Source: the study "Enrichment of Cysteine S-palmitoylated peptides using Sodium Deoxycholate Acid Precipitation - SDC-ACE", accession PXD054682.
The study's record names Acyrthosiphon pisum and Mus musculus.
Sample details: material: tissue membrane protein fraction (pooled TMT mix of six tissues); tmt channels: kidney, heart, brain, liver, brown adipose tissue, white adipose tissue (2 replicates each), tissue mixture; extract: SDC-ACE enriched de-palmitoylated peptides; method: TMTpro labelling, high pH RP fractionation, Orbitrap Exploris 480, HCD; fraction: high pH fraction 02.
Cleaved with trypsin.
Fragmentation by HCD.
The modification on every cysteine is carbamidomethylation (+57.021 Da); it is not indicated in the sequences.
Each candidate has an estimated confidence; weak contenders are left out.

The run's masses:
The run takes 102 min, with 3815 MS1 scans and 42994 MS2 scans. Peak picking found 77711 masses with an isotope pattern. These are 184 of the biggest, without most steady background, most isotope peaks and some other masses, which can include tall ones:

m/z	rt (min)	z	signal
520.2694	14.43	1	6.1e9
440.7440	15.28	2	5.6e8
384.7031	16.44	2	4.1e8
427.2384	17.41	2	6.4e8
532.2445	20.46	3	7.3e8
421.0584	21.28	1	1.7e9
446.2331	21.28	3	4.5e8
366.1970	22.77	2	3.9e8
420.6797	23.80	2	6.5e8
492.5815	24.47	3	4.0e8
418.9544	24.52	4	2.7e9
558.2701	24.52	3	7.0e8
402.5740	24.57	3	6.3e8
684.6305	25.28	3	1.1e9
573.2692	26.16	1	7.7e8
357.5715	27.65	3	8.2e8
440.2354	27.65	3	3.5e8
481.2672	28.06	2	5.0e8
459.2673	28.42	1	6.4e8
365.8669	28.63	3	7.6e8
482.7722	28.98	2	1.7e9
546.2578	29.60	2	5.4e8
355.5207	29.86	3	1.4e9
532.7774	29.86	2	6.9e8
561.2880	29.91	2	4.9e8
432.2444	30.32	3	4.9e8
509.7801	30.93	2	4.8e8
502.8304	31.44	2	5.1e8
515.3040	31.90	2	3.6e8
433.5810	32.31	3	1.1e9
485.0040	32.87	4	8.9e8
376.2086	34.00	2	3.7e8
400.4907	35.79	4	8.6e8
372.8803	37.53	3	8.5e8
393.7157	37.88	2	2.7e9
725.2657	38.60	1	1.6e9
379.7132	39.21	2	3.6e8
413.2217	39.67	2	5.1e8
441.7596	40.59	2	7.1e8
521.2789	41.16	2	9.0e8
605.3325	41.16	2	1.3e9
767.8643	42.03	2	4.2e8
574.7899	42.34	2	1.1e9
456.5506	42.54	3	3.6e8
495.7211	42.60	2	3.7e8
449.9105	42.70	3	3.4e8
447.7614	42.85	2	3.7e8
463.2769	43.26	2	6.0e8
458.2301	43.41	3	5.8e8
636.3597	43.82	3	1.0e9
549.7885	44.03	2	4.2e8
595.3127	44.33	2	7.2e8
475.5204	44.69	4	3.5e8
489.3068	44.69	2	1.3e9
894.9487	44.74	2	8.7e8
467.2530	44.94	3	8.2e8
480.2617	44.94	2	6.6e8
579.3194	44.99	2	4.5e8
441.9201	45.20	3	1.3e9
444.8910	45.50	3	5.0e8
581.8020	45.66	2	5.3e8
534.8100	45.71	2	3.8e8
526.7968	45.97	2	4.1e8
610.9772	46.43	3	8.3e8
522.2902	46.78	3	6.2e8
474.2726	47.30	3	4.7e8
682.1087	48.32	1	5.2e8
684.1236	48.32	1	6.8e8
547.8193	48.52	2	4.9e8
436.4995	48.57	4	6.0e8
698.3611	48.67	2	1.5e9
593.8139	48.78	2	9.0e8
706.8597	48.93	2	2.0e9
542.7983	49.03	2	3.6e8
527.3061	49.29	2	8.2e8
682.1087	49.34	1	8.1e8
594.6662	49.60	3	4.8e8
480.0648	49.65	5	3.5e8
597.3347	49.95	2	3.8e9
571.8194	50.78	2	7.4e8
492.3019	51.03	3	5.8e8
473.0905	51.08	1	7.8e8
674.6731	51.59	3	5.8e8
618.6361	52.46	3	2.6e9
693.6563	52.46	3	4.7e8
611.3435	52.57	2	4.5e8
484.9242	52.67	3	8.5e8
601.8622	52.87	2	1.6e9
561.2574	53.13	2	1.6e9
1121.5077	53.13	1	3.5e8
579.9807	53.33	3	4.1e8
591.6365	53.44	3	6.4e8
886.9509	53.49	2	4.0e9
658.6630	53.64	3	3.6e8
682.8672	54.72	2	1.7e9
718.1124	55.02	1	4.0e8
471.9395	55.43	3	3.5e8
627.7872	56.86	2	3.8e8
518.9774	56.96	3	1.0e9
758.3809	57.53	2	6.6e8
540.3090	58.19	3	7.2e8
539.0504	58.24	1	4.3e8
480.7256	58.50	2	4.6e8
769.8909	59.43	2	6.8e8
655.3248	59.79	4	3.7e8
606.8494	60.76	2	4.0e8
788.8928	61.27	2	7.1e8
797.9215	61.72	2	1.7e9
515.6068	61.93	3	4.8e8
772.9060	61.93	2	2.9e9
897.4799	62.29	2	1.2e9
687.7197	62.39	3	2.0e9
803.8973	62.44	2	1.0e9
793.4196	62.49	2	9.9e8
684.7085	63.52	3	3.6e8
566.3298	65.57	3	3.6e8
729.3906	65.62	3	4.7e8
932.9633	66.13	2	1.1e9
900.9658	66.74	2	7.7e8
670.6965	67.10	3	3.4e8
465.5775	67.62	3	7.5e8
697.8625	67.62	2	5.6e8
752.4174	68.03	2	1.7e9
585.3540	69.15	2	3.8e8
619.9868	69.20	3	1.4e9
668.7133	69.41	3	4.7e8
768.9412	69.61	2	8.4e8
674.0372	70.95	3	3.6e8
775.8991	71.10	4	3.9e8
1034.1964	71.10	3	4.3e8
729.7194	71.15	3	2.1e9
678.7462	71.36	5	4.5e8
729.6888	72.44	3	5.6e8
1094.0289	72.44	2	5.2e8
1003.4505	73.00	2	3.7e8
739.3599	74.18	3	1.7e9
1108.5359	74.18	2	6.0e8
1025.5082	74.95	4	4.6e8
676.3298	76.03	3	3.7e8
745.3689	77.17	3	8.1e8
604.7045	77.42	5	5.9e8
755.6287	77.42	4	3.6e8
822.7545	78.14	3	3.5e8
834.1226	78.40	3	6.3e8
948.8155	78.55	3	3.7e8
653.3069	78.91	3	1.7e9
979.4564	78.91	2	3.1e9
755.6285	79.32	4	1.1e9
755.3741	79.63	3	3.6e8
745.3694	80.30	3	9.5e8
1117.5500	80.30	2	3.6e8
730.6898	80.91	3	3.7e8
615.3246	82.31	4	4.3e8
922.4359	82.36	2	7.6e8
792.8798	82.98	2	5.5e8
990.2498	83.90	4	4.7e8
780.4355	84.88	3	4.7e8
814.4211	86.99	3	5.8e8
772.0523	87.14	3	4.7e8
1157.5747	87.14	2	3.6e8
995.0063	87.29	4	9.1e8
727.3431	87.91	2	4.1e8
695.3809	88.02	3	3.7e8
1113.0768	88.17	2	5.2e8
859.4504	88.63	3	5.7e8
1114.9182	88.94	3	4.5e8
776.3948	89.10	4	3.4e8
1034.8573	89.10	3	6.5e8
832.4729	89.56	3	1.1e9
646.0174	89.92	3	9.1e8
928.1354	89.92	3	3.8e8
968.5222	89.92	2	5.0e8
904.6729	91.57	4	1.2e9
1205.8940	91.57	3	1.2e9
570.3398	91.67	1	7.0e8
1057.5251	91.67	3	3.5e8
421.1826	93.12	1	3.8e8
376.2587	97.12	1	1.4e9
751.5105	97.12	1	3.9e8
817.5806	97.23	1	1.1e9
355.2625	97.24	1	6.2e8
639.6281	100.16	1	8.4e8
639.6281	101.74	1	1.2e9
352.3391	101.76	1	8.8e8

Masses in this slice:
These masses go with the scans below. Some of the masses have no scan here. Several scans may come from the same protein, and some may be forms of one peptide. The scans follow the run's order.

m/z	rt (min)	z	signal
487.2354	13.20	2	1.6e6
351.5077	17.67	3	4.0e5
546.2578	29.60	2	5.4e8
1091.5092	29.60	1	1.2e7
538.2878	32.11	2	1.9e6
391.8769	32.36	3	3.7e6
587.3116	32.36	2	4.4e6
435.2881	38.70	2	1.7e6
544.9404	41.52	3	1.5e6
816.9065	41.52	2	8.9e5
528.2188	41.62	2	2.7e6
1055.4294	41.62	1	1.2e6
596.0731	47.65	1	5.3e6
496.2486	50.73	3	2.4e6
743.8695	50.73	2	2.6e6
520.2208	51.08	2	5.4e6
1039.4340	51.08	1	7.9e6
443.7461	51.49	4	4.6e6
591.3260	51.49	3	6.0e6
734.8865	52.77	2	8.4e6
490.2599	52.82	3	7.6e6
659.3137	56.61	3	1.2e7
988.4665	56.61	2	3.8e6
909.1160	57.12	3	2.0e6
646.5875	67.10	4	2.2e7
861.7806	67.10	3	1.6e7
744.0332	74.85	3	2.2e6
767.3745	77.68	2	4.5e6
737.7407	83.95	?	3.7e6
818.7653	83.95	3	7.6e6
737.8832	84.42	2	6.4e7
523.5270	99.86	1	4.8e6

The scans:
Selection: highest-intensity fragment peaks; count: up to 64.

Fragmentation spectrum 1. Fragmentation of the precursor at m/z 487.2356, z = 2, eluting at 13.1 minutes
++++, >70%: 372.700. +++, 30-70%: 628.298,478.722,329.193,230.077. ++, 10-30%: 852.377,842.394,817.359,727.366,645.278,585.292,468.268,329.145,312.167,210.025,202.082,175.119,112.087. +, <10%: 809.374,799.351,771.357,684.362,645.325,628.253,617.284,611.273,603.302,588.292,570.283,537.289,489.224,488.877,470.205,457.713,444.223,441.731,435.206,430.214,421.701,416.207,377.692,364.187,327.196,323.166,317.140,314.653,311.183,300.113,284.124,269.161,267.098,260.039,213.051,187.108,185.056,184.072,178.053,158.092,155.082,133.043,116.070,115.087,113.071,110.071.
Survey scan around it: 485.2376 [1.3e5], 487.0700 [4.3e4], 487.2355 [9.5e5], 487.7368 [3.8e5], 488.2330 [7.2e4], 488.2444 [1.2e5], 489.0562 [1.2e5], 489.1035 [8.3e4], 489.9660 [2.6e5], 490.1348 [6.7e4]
Proposed sequence: NDVCRPGR
Estimated probability: 0.99
Annotated peaks: 372.700 is y6(2+), 628.298 is y5-17, 329.193 is y3, 230.077 is b2, 478.722 is precursor-17(2+), 175.119 is y1, 727.366 is y6-17, 468.268 is y4-17, 202.082 is a2, 842.394 is y7-17, 312.167 is y3-17, 112.087 is imm. R-17, 645.278 is b5, 329.145 is b3, 133.043 is imm. C(cam), 158.092 is y1-17, 430.214 is y7(2+), 314.653 is y5-17(2+), 645.325 is y5, 421.701 is y7-17(2+), 364.187 is y6-17(2+), 323.166 is y5(2+), 799.351 is b7, 617.284 is a5, 771.357 is a7, 311.183 is y3-18, 628.253 is b5-17, 317.140 is internal CR, 416.207 is internal VCR, 213.051 is b2-17, 155.082 is internal PG

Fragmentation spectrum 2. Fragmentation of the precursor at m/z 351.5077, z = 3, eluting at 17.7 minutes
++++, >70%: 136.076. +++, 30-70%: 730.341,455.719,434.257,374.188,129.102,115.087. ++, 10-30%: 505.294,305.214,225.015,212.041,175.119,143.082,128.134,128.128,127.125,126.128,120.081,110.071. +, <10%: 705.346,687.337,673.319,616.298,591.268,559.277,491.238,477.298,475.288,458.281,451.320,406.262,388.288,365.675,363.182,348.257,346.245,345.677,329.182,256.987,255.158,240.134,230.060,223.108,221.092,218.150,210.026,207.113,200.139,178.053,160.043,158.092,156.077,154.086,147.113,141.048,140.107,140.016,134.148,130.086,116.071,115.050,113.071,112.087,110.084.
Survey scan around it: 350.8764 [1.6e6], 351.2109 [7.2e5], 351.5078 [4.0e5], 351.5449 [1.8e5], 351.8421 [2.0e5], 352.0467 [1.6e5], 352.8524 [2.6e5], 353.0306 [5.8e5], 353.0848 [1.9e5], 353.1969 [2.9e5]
Proposed sequence: AAYGGGGRGMR
Estimated probability: 0.99
Annotated peaks: 136.076 is imm. Y, 115.087 is a2, 455.719 is y9(2+), 175.119 is y1, 143.082 is b2, 491.238 is y10(2+), 112.087 is imm. R-17, 158.092 is y1-17, 673.319 is y7-17, 616.298 is y6-17, 363.182 is y3, 345.677 is y7(2+), 365.675 is y8-17(2+), 221.092 is internal YG, 559.277 is y5-17, 115.050 is internal GG

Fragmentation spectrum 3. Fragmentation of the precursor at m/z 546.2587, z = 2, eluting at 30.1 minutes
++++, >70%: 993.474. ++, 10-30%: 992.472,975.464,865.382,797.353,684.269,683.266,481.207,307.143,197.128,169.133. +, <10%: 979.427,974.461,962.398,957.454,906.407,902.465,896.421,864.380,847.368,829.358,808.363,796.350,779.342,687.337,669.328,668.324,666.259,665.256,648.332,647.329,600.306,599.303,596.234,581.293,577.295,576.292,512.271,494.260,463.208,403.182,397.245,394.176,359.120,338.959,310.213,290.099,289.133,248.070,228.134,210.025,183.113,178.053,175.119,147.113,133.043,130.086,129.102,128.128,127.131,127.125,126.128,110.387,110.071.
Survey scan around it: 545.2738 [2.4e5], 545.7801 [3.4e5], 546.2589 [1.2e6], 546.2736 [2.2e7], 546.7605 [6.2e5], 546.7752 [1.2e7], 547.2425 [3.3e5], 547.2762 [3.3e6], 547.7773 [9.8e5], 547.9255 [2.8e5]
Proposed sequence: INGCAIQCR
Estimated probability: 0.90
Annotated peaks: 481.207 is y8-17(2+), 133.043 is imm. C(cam), 175.119 is y1, 864.380 is y7, 647.329 is y5, 463.208 is y3, 576.292 is y4, 228.134 is b2

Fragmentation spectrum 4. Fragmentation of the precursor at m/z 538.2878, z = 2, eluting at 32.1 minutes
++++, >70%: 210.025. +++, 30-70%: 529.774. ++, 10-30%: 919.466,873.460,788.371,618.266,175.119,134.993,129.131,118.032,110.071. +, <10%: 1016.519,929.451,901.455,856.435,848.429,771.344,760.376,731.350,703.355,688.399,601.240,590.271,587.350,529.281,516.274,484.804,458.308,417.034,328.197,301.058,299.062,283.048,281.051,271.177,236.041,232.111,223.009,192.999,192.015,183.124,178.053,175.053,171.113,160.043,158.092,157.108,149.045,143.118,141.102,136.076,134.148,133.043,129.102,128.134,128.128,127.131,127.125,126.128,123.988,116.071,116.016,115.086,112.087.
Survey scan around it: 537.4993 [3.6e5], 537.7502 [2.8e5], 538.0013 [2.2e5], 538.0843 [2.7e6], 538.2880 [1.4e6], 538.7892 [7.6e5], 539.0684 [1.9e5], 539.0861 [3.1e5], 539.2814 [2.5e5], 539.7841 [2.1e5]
Proposed sequence: RACTELGIR
Estimated probability: 0.99
Annotated peaks: 529.774 is precursor-17(2+), 175.119 is y1, 788.371 is b7, 618.266 is b5, 919.466 is y8, 873.460 is a8, 458.308 is y4, 848.429 is y7, 771.344 is b7-17, 112.087 is imm. R-17, 158.092 is y1-17, 901.455 is b8, 601.240 is b5-17, 590.271 is a5, 731.350 is b6, 688.399 is y6, 157.108 is y1-18, 328.197 is y3-17, 529.281 is precursor-18(2+), 703.355 is a6, 760.376 is a7, 133.043 is imm. C(cam), 587.350 is y5, 271.177 is y2-17

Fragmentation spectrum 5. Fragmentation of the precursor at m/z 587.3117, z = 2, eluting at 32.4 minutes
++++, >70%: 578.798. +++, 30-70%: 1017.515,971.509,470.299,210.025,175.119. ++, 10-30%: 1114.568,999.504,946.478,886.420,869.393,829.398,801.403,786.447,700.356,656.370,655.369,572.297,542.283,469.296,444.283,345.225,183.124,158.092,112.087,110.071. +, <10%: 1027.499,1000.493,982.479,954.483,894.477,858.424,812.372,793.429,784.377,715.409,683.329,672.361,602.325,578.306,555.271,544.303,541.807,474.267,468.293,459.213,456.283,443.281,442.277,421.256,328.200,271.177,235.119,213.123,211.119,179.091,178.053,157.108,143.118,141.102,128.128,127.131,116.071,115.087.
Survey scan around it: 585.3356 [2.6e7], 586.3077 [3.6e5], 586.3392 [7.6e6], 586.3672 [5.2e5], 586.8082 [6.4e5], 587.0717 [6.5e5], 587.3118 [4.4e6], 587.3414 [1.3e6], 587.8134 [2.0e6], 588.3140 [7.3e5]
Proposed sequence: RACALQEGLR
Estimated probability: 0.99
Annotated peaks: 578.798 is precursor-17(2+), 175.119 is y1, 1017.515 is y9, 971.509 is a9, 886.420 is b8, 345.225 is y3, 946.478 is y8, 829.398 is b7, 801.403 is a7, 572.297 is b5, 158.092 is y1-17, 700.356 is b6, 112.087 is imm. R-17, 786.447 is y7, 869.393 is b8-17, 999.504 is b9, 211.119 is b2-17, 715.409 is y6, 157.108 is y1-18, 459.213 is b4, 812.372 is b7-17, 683.329 is b6-17, 544.303 is a5, 578.306 is precursor-18(2+), 602.325 is y5, 672.361 is a6, 271.177 is y2-17, 1000.493 is y9-17, 328.200 is y3-17, 555.271 is b5-17, 858.424 is a8, 474.267 is y4, 982.479 is b9-17

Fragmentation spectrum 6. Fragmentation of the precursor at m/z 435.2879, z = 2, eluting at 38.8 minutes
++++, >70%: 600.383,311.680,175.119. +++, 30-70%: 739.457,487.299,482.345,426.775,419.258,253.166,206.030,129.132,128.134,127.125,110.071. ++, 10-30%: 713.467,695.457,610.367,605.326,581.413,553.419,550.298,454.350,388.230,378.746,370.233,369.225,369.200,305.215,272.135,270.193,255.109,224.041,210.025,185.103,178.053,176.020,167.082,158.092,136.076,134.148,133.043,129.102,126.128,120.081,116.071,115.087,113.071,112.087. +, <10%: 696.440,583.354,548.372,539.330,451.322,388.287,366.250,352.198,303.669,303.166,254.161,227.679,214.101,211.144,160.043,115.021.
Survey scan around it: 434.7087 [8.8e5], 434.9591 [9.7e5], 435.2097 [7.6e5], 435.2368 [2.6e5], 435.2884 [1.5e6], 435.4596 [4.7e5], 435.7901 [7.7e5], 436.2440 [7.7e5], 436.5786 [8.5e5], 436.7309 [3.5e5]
Proposed sequence: IRLVVNR
Estimated probability: 0.99
Annotated peaks: 175.119 is y1, 600.383 is y5, 253.166 is b2-17, 739.457 is y6-17, 487.299 is y4, 482.345 is b4, 426.775 is precursor-17(2+), 112.087 is imm. R-17, 695.457 is b6, 581.413 is b5, 158.092 is y1-17, 388.230 is y3, 272.135 is y2-17, 270.193 is b2, 553.419 is a5, 378.746 is y6(2+), 370.233 is y6-17(2+), 454.350 is a4, 366.250 is b3-17, 583.354 is y5-17

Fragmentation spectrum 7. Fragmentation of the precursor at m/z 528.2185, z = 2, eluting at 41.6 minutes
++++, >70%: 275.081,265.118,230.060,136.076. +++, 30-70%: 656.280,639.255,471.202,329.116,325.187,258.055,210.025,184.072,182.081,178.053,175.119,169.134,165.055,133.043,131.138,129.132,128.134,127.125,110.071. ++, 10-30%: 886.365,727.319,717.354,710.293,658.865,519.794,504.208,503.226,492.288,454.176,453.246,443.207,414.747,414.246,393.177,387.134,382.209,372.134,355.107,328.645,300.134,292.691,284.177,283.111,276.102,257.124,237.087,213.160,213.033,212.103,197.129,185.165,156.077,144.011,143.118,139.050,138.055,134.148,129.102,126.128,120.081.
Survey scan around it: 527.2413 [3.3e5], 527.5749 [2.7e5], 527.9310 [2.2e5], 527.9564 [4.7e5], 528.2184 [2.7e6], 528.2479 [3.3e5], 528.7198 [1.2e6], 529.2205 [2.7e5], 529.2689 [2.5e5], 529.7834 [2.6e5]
Proposed sequence: CNPVQGAM(ox)Y
Estimated probability: 0.99
Annotated peaks: 275.081 is b2, 136.076 is imm. Y, 265.118 is y2-64, 656.280 is b6, 325.187 is internal PVQ, 182.081 is y1, 133.043 is a1, 329.116 is y2, 471.202 is b4, 258.055 is b2-17, 639.255 is b6-17, 727.319 is b7, 372.134 is b3, 382.209 is internal PVQG, 453.246 is internal PVQGA, 710.293 is b7-17, 443.207 is a4, 355.107 is b3-17, 717.354 is y7-64, 393.177 is y4-64, 257.124 is internal QGA, 454.176 is b4-17, 276.102 is internal GAM(ox)

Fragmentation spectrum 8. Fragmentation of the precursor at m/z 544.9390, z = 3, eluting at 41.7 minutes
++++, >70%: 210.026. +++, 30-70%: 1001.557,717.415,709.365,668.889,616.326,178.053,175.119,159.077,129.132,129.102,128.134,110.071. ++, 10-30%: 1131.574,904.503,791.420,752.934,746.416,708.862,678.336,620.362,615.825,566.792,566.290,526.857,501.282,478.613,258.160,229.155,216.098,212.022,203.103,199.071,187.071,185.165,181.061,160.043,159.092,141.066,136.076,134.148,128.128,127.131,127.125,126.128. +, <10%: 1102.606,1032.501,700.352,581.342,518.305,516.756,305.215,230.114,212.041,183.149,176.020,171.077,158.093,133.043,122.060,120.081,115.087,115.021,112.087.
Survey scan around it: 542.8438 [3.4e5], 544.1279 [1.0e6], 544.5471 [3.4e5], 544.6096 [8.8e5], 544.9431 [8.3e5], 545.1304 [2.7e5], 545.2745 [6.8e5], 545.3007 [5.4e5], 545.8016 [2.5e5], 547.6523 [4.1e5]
Proposed sequence: DADTQTPLLCSQKR
Estimated probability: 0.99
Annotated peaks: 175.119 is y1, 159.077 is a2, 1001.557 is y8, 678.336 is y5, 791.420 is y6, 501.282 is y8(2+), 187.071 is b2, 904.503 is y7, 158.093 is y1-17, 518.305 is y4, 133.043 is imm. C(cam), 1102.606 is y9, 112.087 is imm. R-17

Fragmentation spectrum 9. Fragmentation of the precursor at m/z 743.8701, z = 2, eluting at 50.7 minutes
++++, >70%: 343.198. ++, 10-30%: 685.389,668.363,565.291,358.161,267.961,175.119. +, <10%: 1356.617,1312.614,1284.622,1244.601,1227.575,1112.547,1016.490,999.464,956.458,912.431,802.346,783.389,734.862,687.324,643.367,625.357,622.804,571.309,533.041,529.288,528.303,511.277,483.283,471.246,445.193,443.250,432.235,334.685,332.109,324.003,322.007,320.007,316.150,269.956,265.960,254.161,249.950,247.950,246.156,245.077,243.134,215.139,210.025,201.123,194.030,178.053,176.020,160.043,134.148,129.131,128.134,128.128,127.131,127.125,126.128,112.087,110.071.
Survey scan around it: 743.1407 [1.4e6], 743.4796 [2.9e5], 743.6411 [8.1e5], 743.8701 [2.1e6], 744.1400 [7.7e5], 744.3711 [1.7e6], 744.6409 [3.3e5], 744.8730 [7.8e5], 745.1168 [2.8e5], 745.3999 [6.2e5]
Proposed sequence: LEDISEDPRWAR
Estimated probability: 0.99
Annotated peaks: 685.389 is y5, 668.363 is y5-17, 358.161 is b3, 565.291 is y9(2+), 175.119 is y1, 999.464 is y8-17, 215.139 is a2, 243.134 is b2, 432.235 is y3, 622.804 is y10(2+), 1227.575 is y10-17, 443.250 is a4, 511.277 is internal PRWA, 1016.490 is y8, 802.346 is b7, 332.109 is internal SED, 687.324 is b6, 112.087 is imm. R-17, 783.389 is y6-17, 1112.547 is y9-17, 912.431 is y7-17, 1356.617 is y11-17, 445.193 is internal EDIS, 1284.622 is a11, 734.862 is precursor-18(2+), 1312.614 is b11, 246.156 is y2, 471.246 is b4, 316.150 is internal DIS, 1244.601 is y10, 571.309 is y4-17

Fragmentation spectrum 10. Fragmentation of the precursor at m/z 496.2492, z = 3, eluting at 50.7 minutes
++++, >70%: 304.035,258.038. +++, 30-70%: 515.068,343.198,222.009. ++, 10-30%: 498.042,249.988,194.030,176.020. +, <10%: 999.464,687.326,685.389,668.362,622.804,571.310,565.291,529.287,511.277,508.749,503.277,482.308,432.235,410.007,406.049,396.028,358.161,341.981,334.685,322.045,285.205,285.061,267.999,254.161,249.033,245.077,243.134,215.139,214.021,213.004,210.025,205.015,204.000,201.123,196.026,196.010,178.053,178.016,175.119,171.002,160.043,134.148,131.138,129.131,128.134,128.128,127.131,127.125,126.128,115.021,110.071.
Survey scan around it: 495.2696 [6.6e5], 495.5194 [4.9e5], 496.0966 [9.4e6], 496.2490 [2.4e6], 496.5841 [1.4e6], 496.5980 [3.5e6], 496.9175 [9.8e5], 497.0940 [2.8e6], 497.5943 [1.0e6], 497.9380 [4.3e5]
The same neutral mass as scan 9, at another charge and at about the same time. Recurring here: that scan's b2, b3, b6, y1, y3, y5, y9(2+) and y10(2+).
Proposed sequence: LEDISEDPRWAR
Estimated probability: 0.99
Annotated peaks: 343.198 is y5(2+), 215.139 is a2, 668.362 is y5-17, 622.804 is y10(2+), 175.119 is y1, 565.291 is y9(2+), 334.685 is y5-17(2+), 687.326 is b6, 243.134 is b2, 358.161 is b3, 432.235 is y3, 999.464 is y8-17, 508.749 is y8(2+), 685.389 is y5, 571.310 is y4-17

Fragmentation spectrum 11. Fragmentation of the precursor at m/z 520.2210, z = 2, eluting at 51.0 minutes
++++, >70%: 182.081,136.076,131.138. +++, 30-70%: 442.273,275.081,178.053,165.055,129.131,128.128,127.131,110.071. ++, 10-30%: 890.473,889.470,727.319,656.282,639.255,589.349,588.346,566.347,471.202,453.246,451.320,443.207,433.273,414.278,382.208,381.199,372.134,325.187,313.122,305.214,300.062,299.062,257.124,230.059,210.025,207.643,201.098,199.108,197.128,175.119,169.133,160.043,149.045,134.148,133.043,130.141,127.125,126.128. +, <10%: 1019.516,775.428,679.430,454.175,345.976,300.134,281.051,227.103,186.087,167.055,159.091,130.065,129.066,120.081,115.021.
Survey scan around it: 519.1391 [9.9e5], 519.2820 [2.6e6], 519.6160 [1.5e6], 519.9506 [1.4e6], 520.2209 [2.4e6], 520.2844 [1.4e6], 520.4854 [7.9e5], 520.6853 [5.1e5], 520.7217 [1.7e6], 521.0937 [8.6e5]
Relative to scan 7, the neutral mass is about 15.99 Da lighter. The peaks in common include scan 7's b2, b3, b4, b6, b7 and y1. Moved by the same mass: scan 7's y2 to 313.122.
Proposed sequence: CNPVQGAMY
Estimated probability: 0.99
Annotated peaks: 136.076 is imm. Y, 182.081 is y1, 275.081 is b2, 325.187 is internal PVQ, 656.282 is b6, 471.202 is b4, 313.122 is y2, 372.134 is b3, 443.207 is a4, 133.043 is a1, 639.255 is b6-17, 382.208 is internal PVQG, 727.319 is b7, 453.246 is internal PVQGA, 257.124 is internal QGA, 454.175 is b4-17

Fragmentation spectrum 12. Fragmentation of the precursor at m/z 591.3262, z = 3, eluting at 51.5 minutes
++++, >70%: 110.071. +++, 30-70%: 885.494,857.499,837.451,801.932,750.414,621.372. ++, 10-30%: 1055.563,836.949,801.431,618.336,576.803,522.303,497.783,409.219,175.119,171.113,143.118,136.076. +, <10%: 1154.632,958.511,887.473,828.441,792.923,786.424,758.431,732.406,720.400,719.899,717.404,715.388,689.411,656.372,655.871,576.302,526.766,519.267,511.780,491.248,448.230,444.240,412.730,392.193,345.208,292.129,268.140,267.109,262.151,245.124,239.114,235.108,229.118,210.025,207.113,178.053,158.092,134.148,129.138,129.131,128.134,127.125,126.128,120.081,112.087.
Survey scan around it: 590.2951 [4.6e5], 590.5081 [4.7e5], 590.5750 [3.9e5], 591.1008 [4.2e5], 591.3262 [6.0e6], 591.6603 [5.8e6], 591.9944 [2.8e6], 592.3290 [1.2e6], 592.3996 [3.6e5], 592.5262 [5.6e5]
Proposed sequence: VAYQRVPAHEVLFSR
Estimated probability: 0.99
Annotated peaks: 110.071 is imm. H, 750.414 is y6, 885.494 is b8, 621.372 is y5, 801.932 is y13(2+) isotope, 857.499 is a8, 136.076 is imm. Y, 836.949 is y14(2+), 143.118 is a2, 522.303 is y4, 801.431 is y13(2+), 1055.563 is y9, 175.119 is y1, 618.336 is b5, 576.803 is b10(2+) isotope, 171.113 is b2, 409.219 is y3, 887.473 is y7, 576.302 is b10(2+), 720.400 is y12(2+) isotope, 120.081 is imm. F, 717.404 is b6, 444.240 is y7(2+), 245.124 is y2-17, 732.406 is y6-18, 719.899 is y12(2+), 392.193 is y3-17, 158.092 is y1-17, 267.109 is internal HE, 511.780 is b9(2+), 689.411 is a6, 519.267 is internal AYQR, 1154.632 is y10, 958.511 is y8, 112.087 is imm. R-17, 262.151 is y2, 656.372 is y11(2+) isotope, 448.230 is internal YQR, 828.441 is y14-17(2+), 207.113 is internal AY-28, 792.923 is y13-17(2+), 239.114 is internal HE-28, 292.129 is internal YQ, 229.118 is internal EV, 235.108 is internal AY, 655.871 is y11(2+)

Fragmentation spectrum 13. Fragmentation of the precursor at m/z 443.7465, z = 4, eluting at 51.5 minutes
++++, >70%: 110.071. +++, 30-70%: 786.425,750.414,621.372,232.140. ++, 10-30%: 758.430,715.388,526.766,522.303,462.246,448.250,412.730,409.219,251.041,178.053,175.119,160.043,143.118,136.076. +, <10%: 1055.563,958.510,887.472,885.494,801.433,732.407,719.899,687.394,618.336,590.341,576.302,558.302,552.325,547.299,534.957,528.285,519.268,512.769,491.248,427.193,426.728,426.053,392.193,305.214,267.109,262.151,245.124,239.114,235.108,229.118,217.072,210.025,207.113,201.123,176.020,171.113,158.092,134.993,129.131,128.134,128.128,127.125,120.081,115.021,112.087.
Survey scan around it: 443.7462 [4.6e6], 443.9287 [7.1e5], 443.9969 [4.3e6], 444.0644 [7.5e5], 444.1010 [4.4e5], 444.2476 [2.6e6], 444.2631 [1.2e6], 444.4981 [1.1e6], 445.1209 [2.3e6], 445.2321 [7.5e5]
Same neutral mass as scan 12, at another charge and at about the same time. Shared peaks include scan 12's y4, y5, y6, y7, y8, y9, y12(2+) and y13(2+).
Proposed sequence: VAYQRVPAHEVLFSR
Estimated probability: 0.99
Annotated peaks: 110.071 is imm. H, 750.414 is y6, 621.372 is y5, 522.303 is y4, 136.076 is imm. Y, 175.119 is y1, 143.118 is a2, 409.219 is y3, 207.113 is internal AY-28, 732.407 is y6-18, 618.336 is b5, 719.899 is y12(2+), 120.081 is imm. F, 519.268 is internal AYQR, 245.124 is y2-17, 392.193 is y3-17, 171.113 is b2, 887.472 is y7, 267.109 is internal HE, 158.092 is y1-17, 1055.563 is y9, 262.151 is y2, 558.302 is y14(3+), 576.302 is b10(2+), 958.510 is y8, 112.087 is imm. R-17, 590.341 is a5, 528.285 is y9(2+), 547.299 is internal YQRV, 801.433 is y13(2+), 885.494 is b8, 235.108 is internal AY, 239.114 is internal HE-28, 229.118 is internal EV, 201.123 is internal EV-28

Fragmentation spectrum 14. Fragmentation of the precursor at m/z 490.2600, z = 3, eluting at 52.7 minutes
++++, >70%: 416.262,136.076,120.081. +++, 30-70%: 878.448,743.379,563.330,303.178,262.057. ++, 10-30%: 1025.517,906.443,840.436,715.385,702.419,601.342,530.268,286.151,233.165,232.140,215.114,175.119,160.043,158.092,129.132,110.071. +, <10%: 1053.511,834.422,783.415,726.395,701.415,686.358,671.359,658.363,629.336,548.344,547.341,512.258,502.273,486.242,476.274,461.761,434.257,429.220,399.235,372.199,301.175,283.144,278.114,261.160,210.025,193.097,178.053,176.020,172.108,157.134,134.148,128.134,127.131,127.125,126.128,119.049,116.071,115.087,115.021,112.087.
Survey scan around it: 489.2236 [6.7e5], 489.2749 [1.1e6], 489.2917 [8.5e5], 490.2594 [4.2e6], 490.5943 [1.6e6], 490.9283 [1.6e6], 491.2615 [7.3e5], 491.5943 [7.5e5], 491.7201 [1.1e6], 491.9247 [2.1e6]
Proposed sequence: TNRGTVGGYFLAGR
Estimated probability: 0.99
Annotated peaks: 136.076 is imm. Y, 120.081 is imm. F, 416.262 is y4, 563.330 is y5, 303.178 is y3, 743.379 is b8, 878.448 is a9, 906.443 is b9, 175.119 is y1, 715.385 is a8, 840.436 is y8, 1025.517 is a10, 158.092 is y1-17, 601.342 is a6, 530.268 is b5, 233.165 is internal FL-28, 232.140 is y2, 215.114 is b4(2+), 286.151 is y3-17, 686.358 is b7, 629.336 is b6, 726.395 is y6, 783.415 is y7, 502.273 is a5, 261.160 is internal FL, 1053.511 is b10, 512.258 is b5-18, 372.199 is b3, 112.087 is imm. R-17, 399.235 is y4-17, 429.220 is b4, 278.114 is internal GGY, 658.363 is a7

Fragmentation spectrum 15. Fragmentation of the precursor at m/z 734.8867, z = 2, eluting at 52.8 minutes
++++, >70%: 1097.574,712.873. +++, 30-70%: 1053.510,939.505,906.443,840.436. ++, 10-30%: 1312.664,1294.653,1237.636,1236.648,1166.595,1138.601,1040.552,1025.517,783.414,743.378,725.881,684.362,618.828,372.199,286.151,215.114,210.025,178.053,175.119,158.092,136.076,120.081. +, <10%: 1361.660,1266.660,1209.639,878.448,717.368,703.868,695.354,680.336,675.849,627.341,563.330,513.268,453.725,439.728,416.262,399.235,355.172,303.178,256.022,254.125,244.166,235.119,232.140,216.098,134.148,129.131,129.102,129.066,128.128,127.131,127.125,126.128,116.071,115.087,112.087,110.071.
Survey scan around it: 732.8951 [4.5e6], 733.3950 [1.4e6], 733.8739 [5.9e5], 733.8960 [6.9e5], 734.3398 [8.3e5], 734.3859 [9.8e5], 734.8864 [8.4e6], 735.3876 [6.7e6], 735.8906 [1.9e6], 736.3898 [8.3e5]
The same neutral mass as scan 14, in a different charge state and at about the same time. Shared peaks include scan 14's b10, y1, y2, y3, y4, y5, y7 and y8.
Proposed sequence: TNRGTVGGYFLAGR
Estimated probability: 0.99
Annotated peaks: 1097.574 is y11, 840.436 is y8, 1053.510 is b10, 906.443 is b9, 939.505 is y9, 175.119 is y1, 120.081 is imm. F, 725.881 is precursor-18(2+), 1040.552 is y10, 1025.517 is a10, 1138.601 is a11, 1294.653 is b13, 136.076 is imm. Y, 1166.595 is b11, 1236.648 is y12-17, 158.092 is y1-17, 372.199 is b3, 783.414 is y7, 215.114 is y2-17, 286.151 is y3-17, 618.828 is y12-17(2+), 1237.636 is b12, 684.362 is y13(2+), 743.378 is b8, 112.087 is imm. R-17, 878.448 is a9, 627.341 is y12(2+), 216.098 is b2, 1266.660 is a13, 232.140 is y2, 303.178 is y3, 1209.639 is a12, 563.330 is y5, 675.849 is y13-17(2+), 416.262 is y4, 129.066 is internal AG, 355.172 is b3-17, 453.725 is b9(2+), 399.235 is y4-17

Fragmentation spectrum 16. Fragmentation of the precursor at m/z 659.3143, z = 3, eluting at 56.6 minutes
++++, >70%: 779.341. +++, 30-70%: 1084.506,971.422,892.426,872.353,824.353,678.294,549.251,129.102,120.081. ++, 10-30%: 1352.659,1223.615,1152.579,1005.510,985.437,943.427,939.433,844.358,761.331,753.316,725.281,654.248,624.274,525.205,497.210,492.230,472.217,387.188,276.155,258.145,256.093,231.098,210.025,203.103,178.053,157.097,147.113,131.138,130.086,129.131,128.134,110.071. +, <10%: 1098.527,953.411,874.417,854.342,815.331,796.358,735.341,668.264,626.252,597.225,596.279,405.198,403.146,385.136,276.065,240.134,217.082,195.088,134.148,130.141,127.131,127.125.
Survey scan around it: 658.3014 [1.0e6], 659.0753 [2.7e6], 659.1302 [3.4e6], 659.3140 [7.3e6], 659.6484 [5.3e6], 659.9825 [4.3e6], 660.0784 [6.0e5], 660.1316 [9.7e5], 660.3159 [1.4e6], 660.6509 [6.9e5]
Proposed sequence: VGGTDGHEAFLLTEGSEEK
Estimated probability: 0.99
Annotated peaks: 779.341 is y7, 549.251 is y5, 971.422 is b10, 892.426 is y8, 678.294 is y6, 824.353 is b9, 129.102 is a2, 120.081 is imm. F, 1084.506 is b11, 110.071 is imm. H, 258.145 is y2-18, 276.155 is y2, 157.097 is b2, 147.113 is y1, 753.316 is b8, 943.427 is a10, 387.188 is y3-18, 130.086 is y1-17, 492.230 is y4, 1005.510 is y9, 1223.615 is y11, 231.098 is internal TE, 624.274 is b7, 761.331 is y7-18, 1152.579 is y10, 203.103 is y3(2+), 1352.659 is y12, 874.417 is y8-18, 405.198 is y3, 796.358 is a9, 195.088 is internal GH, 953.411 is b10-18, 596.279 is a7, 217.082 is internal TD, 403.146 is internal EGSE

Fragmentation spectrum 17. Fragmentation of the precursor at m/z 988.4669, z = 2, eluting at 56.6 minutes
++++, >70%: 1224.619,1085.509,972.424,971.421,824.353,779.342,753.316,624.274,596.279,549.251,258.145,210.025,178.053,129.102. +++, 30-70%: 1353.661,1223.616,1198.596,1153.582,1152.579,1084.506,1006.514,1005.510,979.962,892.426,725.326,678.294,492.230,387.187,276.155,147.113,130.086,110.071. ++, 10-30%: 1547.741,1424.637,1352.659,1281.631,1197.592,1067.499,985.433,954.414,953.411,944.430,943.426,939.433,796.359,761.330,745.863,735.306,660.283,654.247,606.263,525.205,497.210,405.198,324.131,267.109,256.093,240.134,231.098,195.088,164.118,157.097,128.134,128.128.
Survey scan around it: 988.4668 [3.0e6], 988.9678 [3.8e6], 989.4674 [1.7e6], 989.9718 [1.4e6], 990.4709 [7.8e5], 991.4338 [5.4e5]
The same neutral mass as scan 16, in a different charge state and at about the same time. Shared peaks include that scan's y5, y6, y7, y8, y9, y10, y11 and y12.
Proposed sequence: VGGTDGHEAFLLTEGSEEK
Estimated probability: 0.98
Annotated peaks: 549.251 is y5, 779.342 is y7, 972.424 is b10 isotope, 753.316 is b8, 129.102 is a2, 971.421 is b10, 596.279 is a7, 258.145 is y2-18, 624.274 is b7, 824.353 is b9, 110.071 is imm. H, 147.113 is y1, 276.155 is y2, 1084.506 is b11, 892.426 is y8, 678.294 is y6, 1223.616 is y11, 130.086 is y1-17, 387.187 is y3-18, 1006.514 is y9 isotope, 979.962 is precursor-17(2+), 1005.510 is y9, 492.230 is y4, 1152.579 is y10, 725.326 is a8, 1197.592 is b12, 1352.659 is y12, 195.088 is internal GH, 796.359 is a9, 735.306 is b8-18, 943.426 is a10, 660.283 is y6-18, 231.098 is internal TE, 954.414 is b10-18 isotope, 157.097 is b2, 606.263 is b7-18, 405.198 is y3, 267.109 is internal HE, 324.131 is internal GHE, 953.411 is b10-18, 761.330 is y7-18

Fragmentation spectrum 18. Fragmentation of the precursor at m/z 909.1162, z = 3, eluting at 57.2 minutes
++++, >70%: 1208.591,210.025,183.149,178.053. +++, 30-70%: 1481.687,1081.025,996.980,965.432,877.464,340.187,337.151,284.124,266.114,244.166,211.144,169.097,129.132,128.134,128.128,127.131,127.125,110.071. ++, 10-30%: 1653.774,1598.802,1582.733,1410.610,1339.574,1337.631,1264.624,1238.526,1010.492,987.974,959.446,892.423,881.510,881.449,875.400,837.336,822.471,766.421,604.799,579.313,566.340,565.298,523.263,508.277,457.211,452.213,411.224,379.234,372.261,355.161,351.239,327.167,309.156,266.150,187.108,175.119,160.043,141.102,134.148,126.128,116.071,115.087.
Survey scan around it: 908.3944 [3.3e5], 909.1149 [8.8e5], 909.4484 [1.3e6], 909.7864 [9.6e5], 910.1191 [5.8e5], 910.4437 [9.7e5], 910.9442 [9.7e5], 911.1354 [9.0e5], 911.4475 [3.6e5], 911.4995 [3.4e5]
Proposed sequence: EGPAPIPAPLEATGSEPTEDAEGHKPK
Estimated probability: 0.99
Annotated peaks: 1208.591 is y11, 266.114 is b3-18, 996.980 is y19(2+), 340.187 is internal PLE, 1081.025 is y21(2+), 337.151 is b4-18, 1481.687 is y14, 284.124 is b3, 244.166 is y2, 110.071 is imm. H, 411.224 is internal APLE, 1582.733 is y15, 565.298 is b6, 327.167 is a4, 1653.774 is y16, 604.799 is y11(2+), 566.340 is y5, 379.234 is internal PAPI, 766.421 is y7, 508.277 is internal PAPLE, 355.161 is b4, 372.261 is y3, 266.150 is internal PAP, 579.313 is internal PAPLEA, 881.449 is y8, 987.974 is y19-18(2+), 1337.631 is y12, 1010.492 is y9, 452.213 is b5

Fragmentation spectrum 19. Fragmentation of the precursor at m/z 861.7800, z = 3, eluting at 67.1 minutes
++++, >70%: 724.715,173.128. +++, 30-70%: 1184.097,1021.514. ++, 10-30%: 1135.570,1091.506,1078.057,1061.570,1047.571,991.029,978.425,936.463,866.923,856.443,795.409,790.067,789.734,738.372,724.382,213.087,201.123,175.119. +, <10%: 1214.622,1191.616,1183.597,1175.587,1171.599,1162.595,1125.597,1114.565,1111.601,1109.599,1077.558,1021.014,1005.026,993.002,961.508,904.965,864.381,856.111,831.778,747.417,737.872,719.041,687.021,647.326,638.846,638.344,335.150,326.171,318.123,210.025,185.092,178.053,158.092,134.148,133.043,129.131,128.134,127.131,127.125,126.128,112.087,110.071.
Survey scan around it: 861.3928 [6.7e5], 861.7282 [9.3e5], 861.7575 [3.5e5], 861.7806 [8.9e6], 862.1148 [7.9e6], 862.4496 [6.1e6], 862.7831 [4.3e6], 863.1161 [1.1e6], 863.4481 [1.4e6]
Relative to scan 3, this peptide measures about 1491.82 Da heavier. The peaks in common include scan 3's y1, y5 and y7.
Proposed sequence: SLPDLGLRQENIRINGCAIQCR
Estimated probability: 0.90
Annotated peaks: 173.128 is a2, 856.443 is precursor-17(3+) isotope, 175.119 is y1, 978.425 is y8, 738.372 is y12(2+) isotope, 201.123 is b2, 1091.506 is y9, 864.381 is y7, 318.123 is y2-17, 856.111 is precursor-17(3+), 737.872 is y12(2+), 112.087 is imm. R-17, 158.092 is y1-17, 1021.014 is y17-17(2+), 133.043 is imm. C(cam), 326.171 is internal LPD, 1183.597 is y20-17(2+), 647.326 is y5, 1109.599 is b10, 1077.558 is y18-17(2+), 335.150 is y2

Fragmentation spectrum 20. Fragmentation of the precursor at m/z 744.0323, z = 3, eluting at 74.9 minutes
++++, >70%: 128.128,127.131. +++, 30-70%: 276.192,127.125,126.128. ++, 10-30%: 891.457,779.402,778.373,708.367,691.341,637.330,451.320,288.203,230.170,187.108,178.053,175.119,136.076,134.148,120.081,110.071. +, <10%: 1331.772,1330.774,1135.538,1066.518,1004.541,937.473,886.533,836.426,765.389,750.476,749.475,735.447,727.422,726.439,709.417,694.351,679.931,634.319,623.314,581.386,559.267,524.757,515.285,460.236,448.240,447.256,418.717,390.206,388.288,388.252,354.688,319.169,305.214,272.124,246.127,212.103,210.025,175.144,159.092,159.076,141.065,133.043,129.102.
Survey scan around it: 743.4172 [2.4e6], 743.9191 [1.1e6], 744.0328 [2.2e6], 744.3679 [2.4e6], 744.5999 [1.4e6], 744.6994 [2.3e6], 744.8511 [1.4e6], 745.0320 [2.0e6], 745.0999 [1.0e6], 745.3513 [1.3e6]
Proposed sequence: no reliable match

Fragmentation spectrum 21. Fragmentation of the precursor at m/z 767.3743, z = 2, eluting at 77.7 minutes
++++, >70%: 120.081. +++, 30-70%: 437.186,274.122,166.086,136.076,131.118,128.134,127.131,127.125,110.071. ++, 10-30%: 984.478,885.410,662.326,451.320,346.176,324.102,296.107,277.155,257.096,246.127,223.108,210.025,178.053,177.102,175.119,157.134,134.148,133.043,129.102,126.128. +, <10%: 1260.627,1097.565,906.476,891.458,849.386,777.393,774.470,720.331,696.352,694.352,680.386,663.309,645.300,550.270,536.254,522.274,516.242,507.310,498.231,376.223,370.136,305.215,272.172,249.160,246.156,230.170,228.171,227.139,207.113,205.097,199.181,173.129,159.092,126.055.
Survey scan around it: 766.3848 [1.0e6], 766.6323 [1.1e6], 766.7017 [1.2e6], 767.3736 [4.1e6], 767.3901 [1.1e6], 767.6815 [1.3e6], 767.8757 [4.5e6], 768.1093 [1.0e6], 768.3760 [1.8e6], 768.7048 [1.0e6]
Proposed sequence: LCYLVKEGNSFGF
Estimated probability: 0.99
Annotated peaks: 120.081 is imm. F, 274.122 is b2, 136.076 is imm. Y, 437.186 is b3, 166.086 is y1, 885.410 is y8, 223.108 is y2, 246.127 is a2, 984.478 is y9, 133.043 is imm. C(cam), 550.270 is b4, 1097.565 is y10, 1260.627 is y11, 205.097 is y2-18, 536.254 is internal CYLV, 522.274 is a4, 906.476 is b7, 376.223 is internal YLV

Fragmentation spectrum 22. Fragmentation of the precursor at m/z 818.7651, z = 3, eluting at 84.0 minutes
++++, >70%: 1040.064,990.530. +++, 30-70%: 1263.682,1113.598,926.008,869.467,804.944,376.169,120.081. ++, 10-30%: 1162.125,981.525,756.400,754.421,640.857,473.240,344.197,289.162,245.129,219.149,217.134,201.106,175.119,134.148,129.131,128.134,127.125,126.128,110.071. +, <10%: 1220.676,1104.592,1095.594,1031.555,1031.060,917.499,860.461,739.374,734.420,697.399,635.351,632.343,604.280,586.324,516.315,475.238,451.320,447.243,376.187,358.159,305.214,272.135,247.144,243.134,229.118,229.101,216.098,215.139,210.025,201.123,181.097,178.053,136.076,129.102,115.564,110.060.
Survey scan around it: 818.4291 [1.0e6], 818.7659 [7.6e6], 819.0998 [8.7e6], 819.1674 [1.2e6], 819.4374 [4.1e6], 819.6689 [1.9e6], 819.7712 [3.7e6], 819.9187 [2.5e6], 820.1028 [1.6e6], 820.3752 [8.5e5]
Proposed sequence: MPFVELETNLPASRIPAGLENR
Estimated probability: 0.99
Annotated peaks: 990.530 is y18(2+), 1040.064 is y19(2+), 926.008 is y17(2+), 1113.598 is y20(2+), 376.169 is b3, 804.944 is y15(2+), 120.081 is imm. F, 1263.682 is y12-17, 245.129 is internal PF, 217.134 is internal PF-28, 756.400 is y7, 640.857 is y12(2+), 981.525 is y18-18(2+), 289.162 is y2, 1162.125 is y21(2+), 175.119 is y1, 344.197 is internal PFV, 201.106 is a2, 754.421 is y14(2+), 473.240 is internal PFVE, 219.149 is internal FV-28, 697.399 is y13(2+), 229.101 is b2, 447.243 is a4, 860.461 is y16-18(2+), 1031.555 is y19-17(2+), 475.238 is b4, 247.144 is internal FV, 201.123 is internal VE-28, 229.118 is internal VE, 358.159 is b3-18, 1104.592 is y20-18(2+), 604.280 is b5, 1095.594 is y10-17, 272.135 is y2-17, 917.499 is y17-17(2+), 1031.060 is y19-18(2+), 586.324 is internal PFVEL, 739.374 is y7-17, 243.134 is internal EL, 632.343 is y12-17(2+), 376.187 is internal FVE, 215.139 is internal EL-28, 216.098 is internal TN

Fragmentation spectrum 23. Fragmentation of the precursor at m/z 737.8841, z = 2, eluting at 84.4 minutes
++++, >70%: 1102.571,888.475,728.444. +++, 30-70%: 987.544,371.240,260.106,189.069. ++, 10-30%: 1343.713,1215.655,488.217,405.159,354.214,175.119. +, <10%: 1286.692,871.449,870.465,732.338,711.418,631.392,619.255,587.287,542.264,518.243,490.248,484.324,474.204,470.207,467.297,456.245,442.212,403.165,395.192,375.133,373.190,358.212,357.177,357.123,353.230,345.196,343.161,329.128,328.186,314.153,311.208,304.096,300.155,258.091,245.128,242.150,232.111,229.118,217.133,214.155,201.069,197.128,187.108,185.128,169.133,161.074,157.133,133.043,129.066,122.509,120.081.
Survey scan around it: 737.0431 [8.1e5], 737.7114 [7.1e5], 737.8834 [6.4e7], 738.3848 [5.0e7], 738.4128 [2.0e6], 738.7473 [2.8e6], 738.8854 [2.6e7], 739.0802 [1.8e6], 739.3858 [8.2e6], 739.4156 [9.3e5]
Proposed sequence: MGALDVCPFIPVR
Estimated probability: 0.99
Annotated peaks: 728.444 is y6, 888.475 is y7, 1102.571 is y9, 260.106 is b3, 987.544 is y8, 189.069 is b2, 371.240 is y3, 1215.655 is y10, 354.214 is y3-17, 175.119 is y1, 405.159 is internal CPF, 1343.713 is y12, 488.217 is b5, 357.177 is internal GALD, 375.133 is internal DVC, 300.155 is internal ALD, 245.128 is internal PF, 345.196 is a4, 484.324 is y4, 631.392 is y5, 229.118 is internal LD, 133.043 is imm. C(cam), 518.243 is internal CPFI, 157.133 is internal AL-28, 161.074 is a2, 470.207 is b5-18, 197.128 is internal PV, 1286.692 is y11, 242.150 is internal GAL, 358.212 is internal PFI, 871.449 is y7-17, 169.133 is internal PV-28, 711.418 is y6-17, 185.128 is internal AL, 373.190 is b4, 217.133 is internal PF-28, 232.111 is a3, 129.066 is internal GA, 120.081 is imm. F, 353.230 is y3-18, 467.297 is y4-17, 328.186 is internal LDV, 587.287 is b6, 258.091 is internal CP

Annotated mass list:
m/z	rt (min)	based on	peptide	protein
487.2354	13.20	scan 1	NDVCRPGR	Atp1b2
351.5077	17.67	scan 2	AAYGGGGRGMR	Pc
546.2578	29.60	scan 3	INGCAIQCR	Pc
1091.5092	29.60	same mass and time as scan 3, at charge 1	INGCAIQCR	Pc
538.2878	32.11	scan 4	RACTELGIR	Pc
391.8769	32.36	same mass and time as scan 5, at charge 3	RACALQEGLR	Ftcd
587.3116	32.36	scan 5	RACALQEGLR	Ftcd
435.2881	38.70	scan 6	IRLVVNR	Ftcd
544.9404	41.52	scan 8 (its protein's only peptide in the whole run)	DADTQTPLLCSQKR	Tmem116 (rests on one peptide)
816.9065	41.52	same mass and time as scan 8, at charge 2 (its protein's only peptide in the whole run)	DADTQTPLLCSQKR	Tmem116 (rests on one peptide)
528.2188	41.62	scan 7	CNPVQGAM(ox)Y	Gpt
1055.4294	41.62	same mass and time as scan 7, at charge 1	CNPVQGAM(ox)Y	Gpt
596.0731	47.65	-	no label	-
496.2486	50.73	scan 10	LEDISEDPRWAR	Slc5a2
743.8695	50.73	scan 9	LEDISEDPRWAR	Slc5a2
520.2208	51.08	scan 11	CNPVQGAMY	Gpt
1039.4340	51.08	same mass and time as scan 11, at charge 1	CNPVQGAMY	Gpt
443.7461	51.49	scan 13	VAYQRVPAHEVLFSR	Dysf
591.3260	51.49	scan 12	VAYQRVPAHEVLFSR	Dysf
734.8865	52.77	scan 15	TNRGTVGGYFLAGR	Slc5a2
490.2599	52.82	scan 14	TNRGTVGGYFLAGR	Slc5a2
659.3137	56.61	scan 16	VGGTDGHEAFLLTEGSEEK	Mfn2
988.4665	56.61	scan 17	VGGTDGHEAFLLTEGSEEK	Mfn2
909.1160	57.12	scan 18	EGPAPIPAPLEATGSEPTEDAEGHKPK	Pdzk1
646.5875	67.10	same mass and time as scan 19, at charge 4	SLPDLGLRQENIRINGCAIQCR	Pc
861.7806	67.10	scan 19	SLPDLGLRQENIRINGCAIQCR	Pc
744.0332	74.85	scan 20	no label	-
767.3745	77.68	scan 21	LCYLVKEGNSFGF	Pdzk1
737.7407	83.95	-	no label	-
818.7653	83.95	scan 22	MPFVELETNLPASRIPAGLENR	Ddt
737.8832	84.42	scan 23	MGALDVCPFIPVR	Ftcd
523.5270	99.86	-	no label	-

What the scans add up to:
- Scans 2, 3, 4 and 19: 4 peptides of Pyruvate carboxylase, mitochondrial (Pc, Q05920). These scans cover residues 54-62, 195-205 and 356-377 of its 1178 residues.
- Scans 5, 6 and 23: 3 peptides of Formimidoyltransferase-cyclodeaminase (Ftcd, Q91XD4). These scans cover residues 85-97, 300-306 and 436-445 of its 541 residues.
- Scans 9, 10, 14 and 15: 2 peptides of Sodium/glucose cotransporter 2 (Slc5a2, Q923I7). These scans cover residues 45-58 and 638-649 of its 670 residues.
- Scans 18 and 21: 2 peptides of Na(+)/H(+) exchange regulatory cofactor NHE-RF3 (Pdzk1, Q9JIL4). These scans cover residues 135-147 and 351-377 of its 519 residues.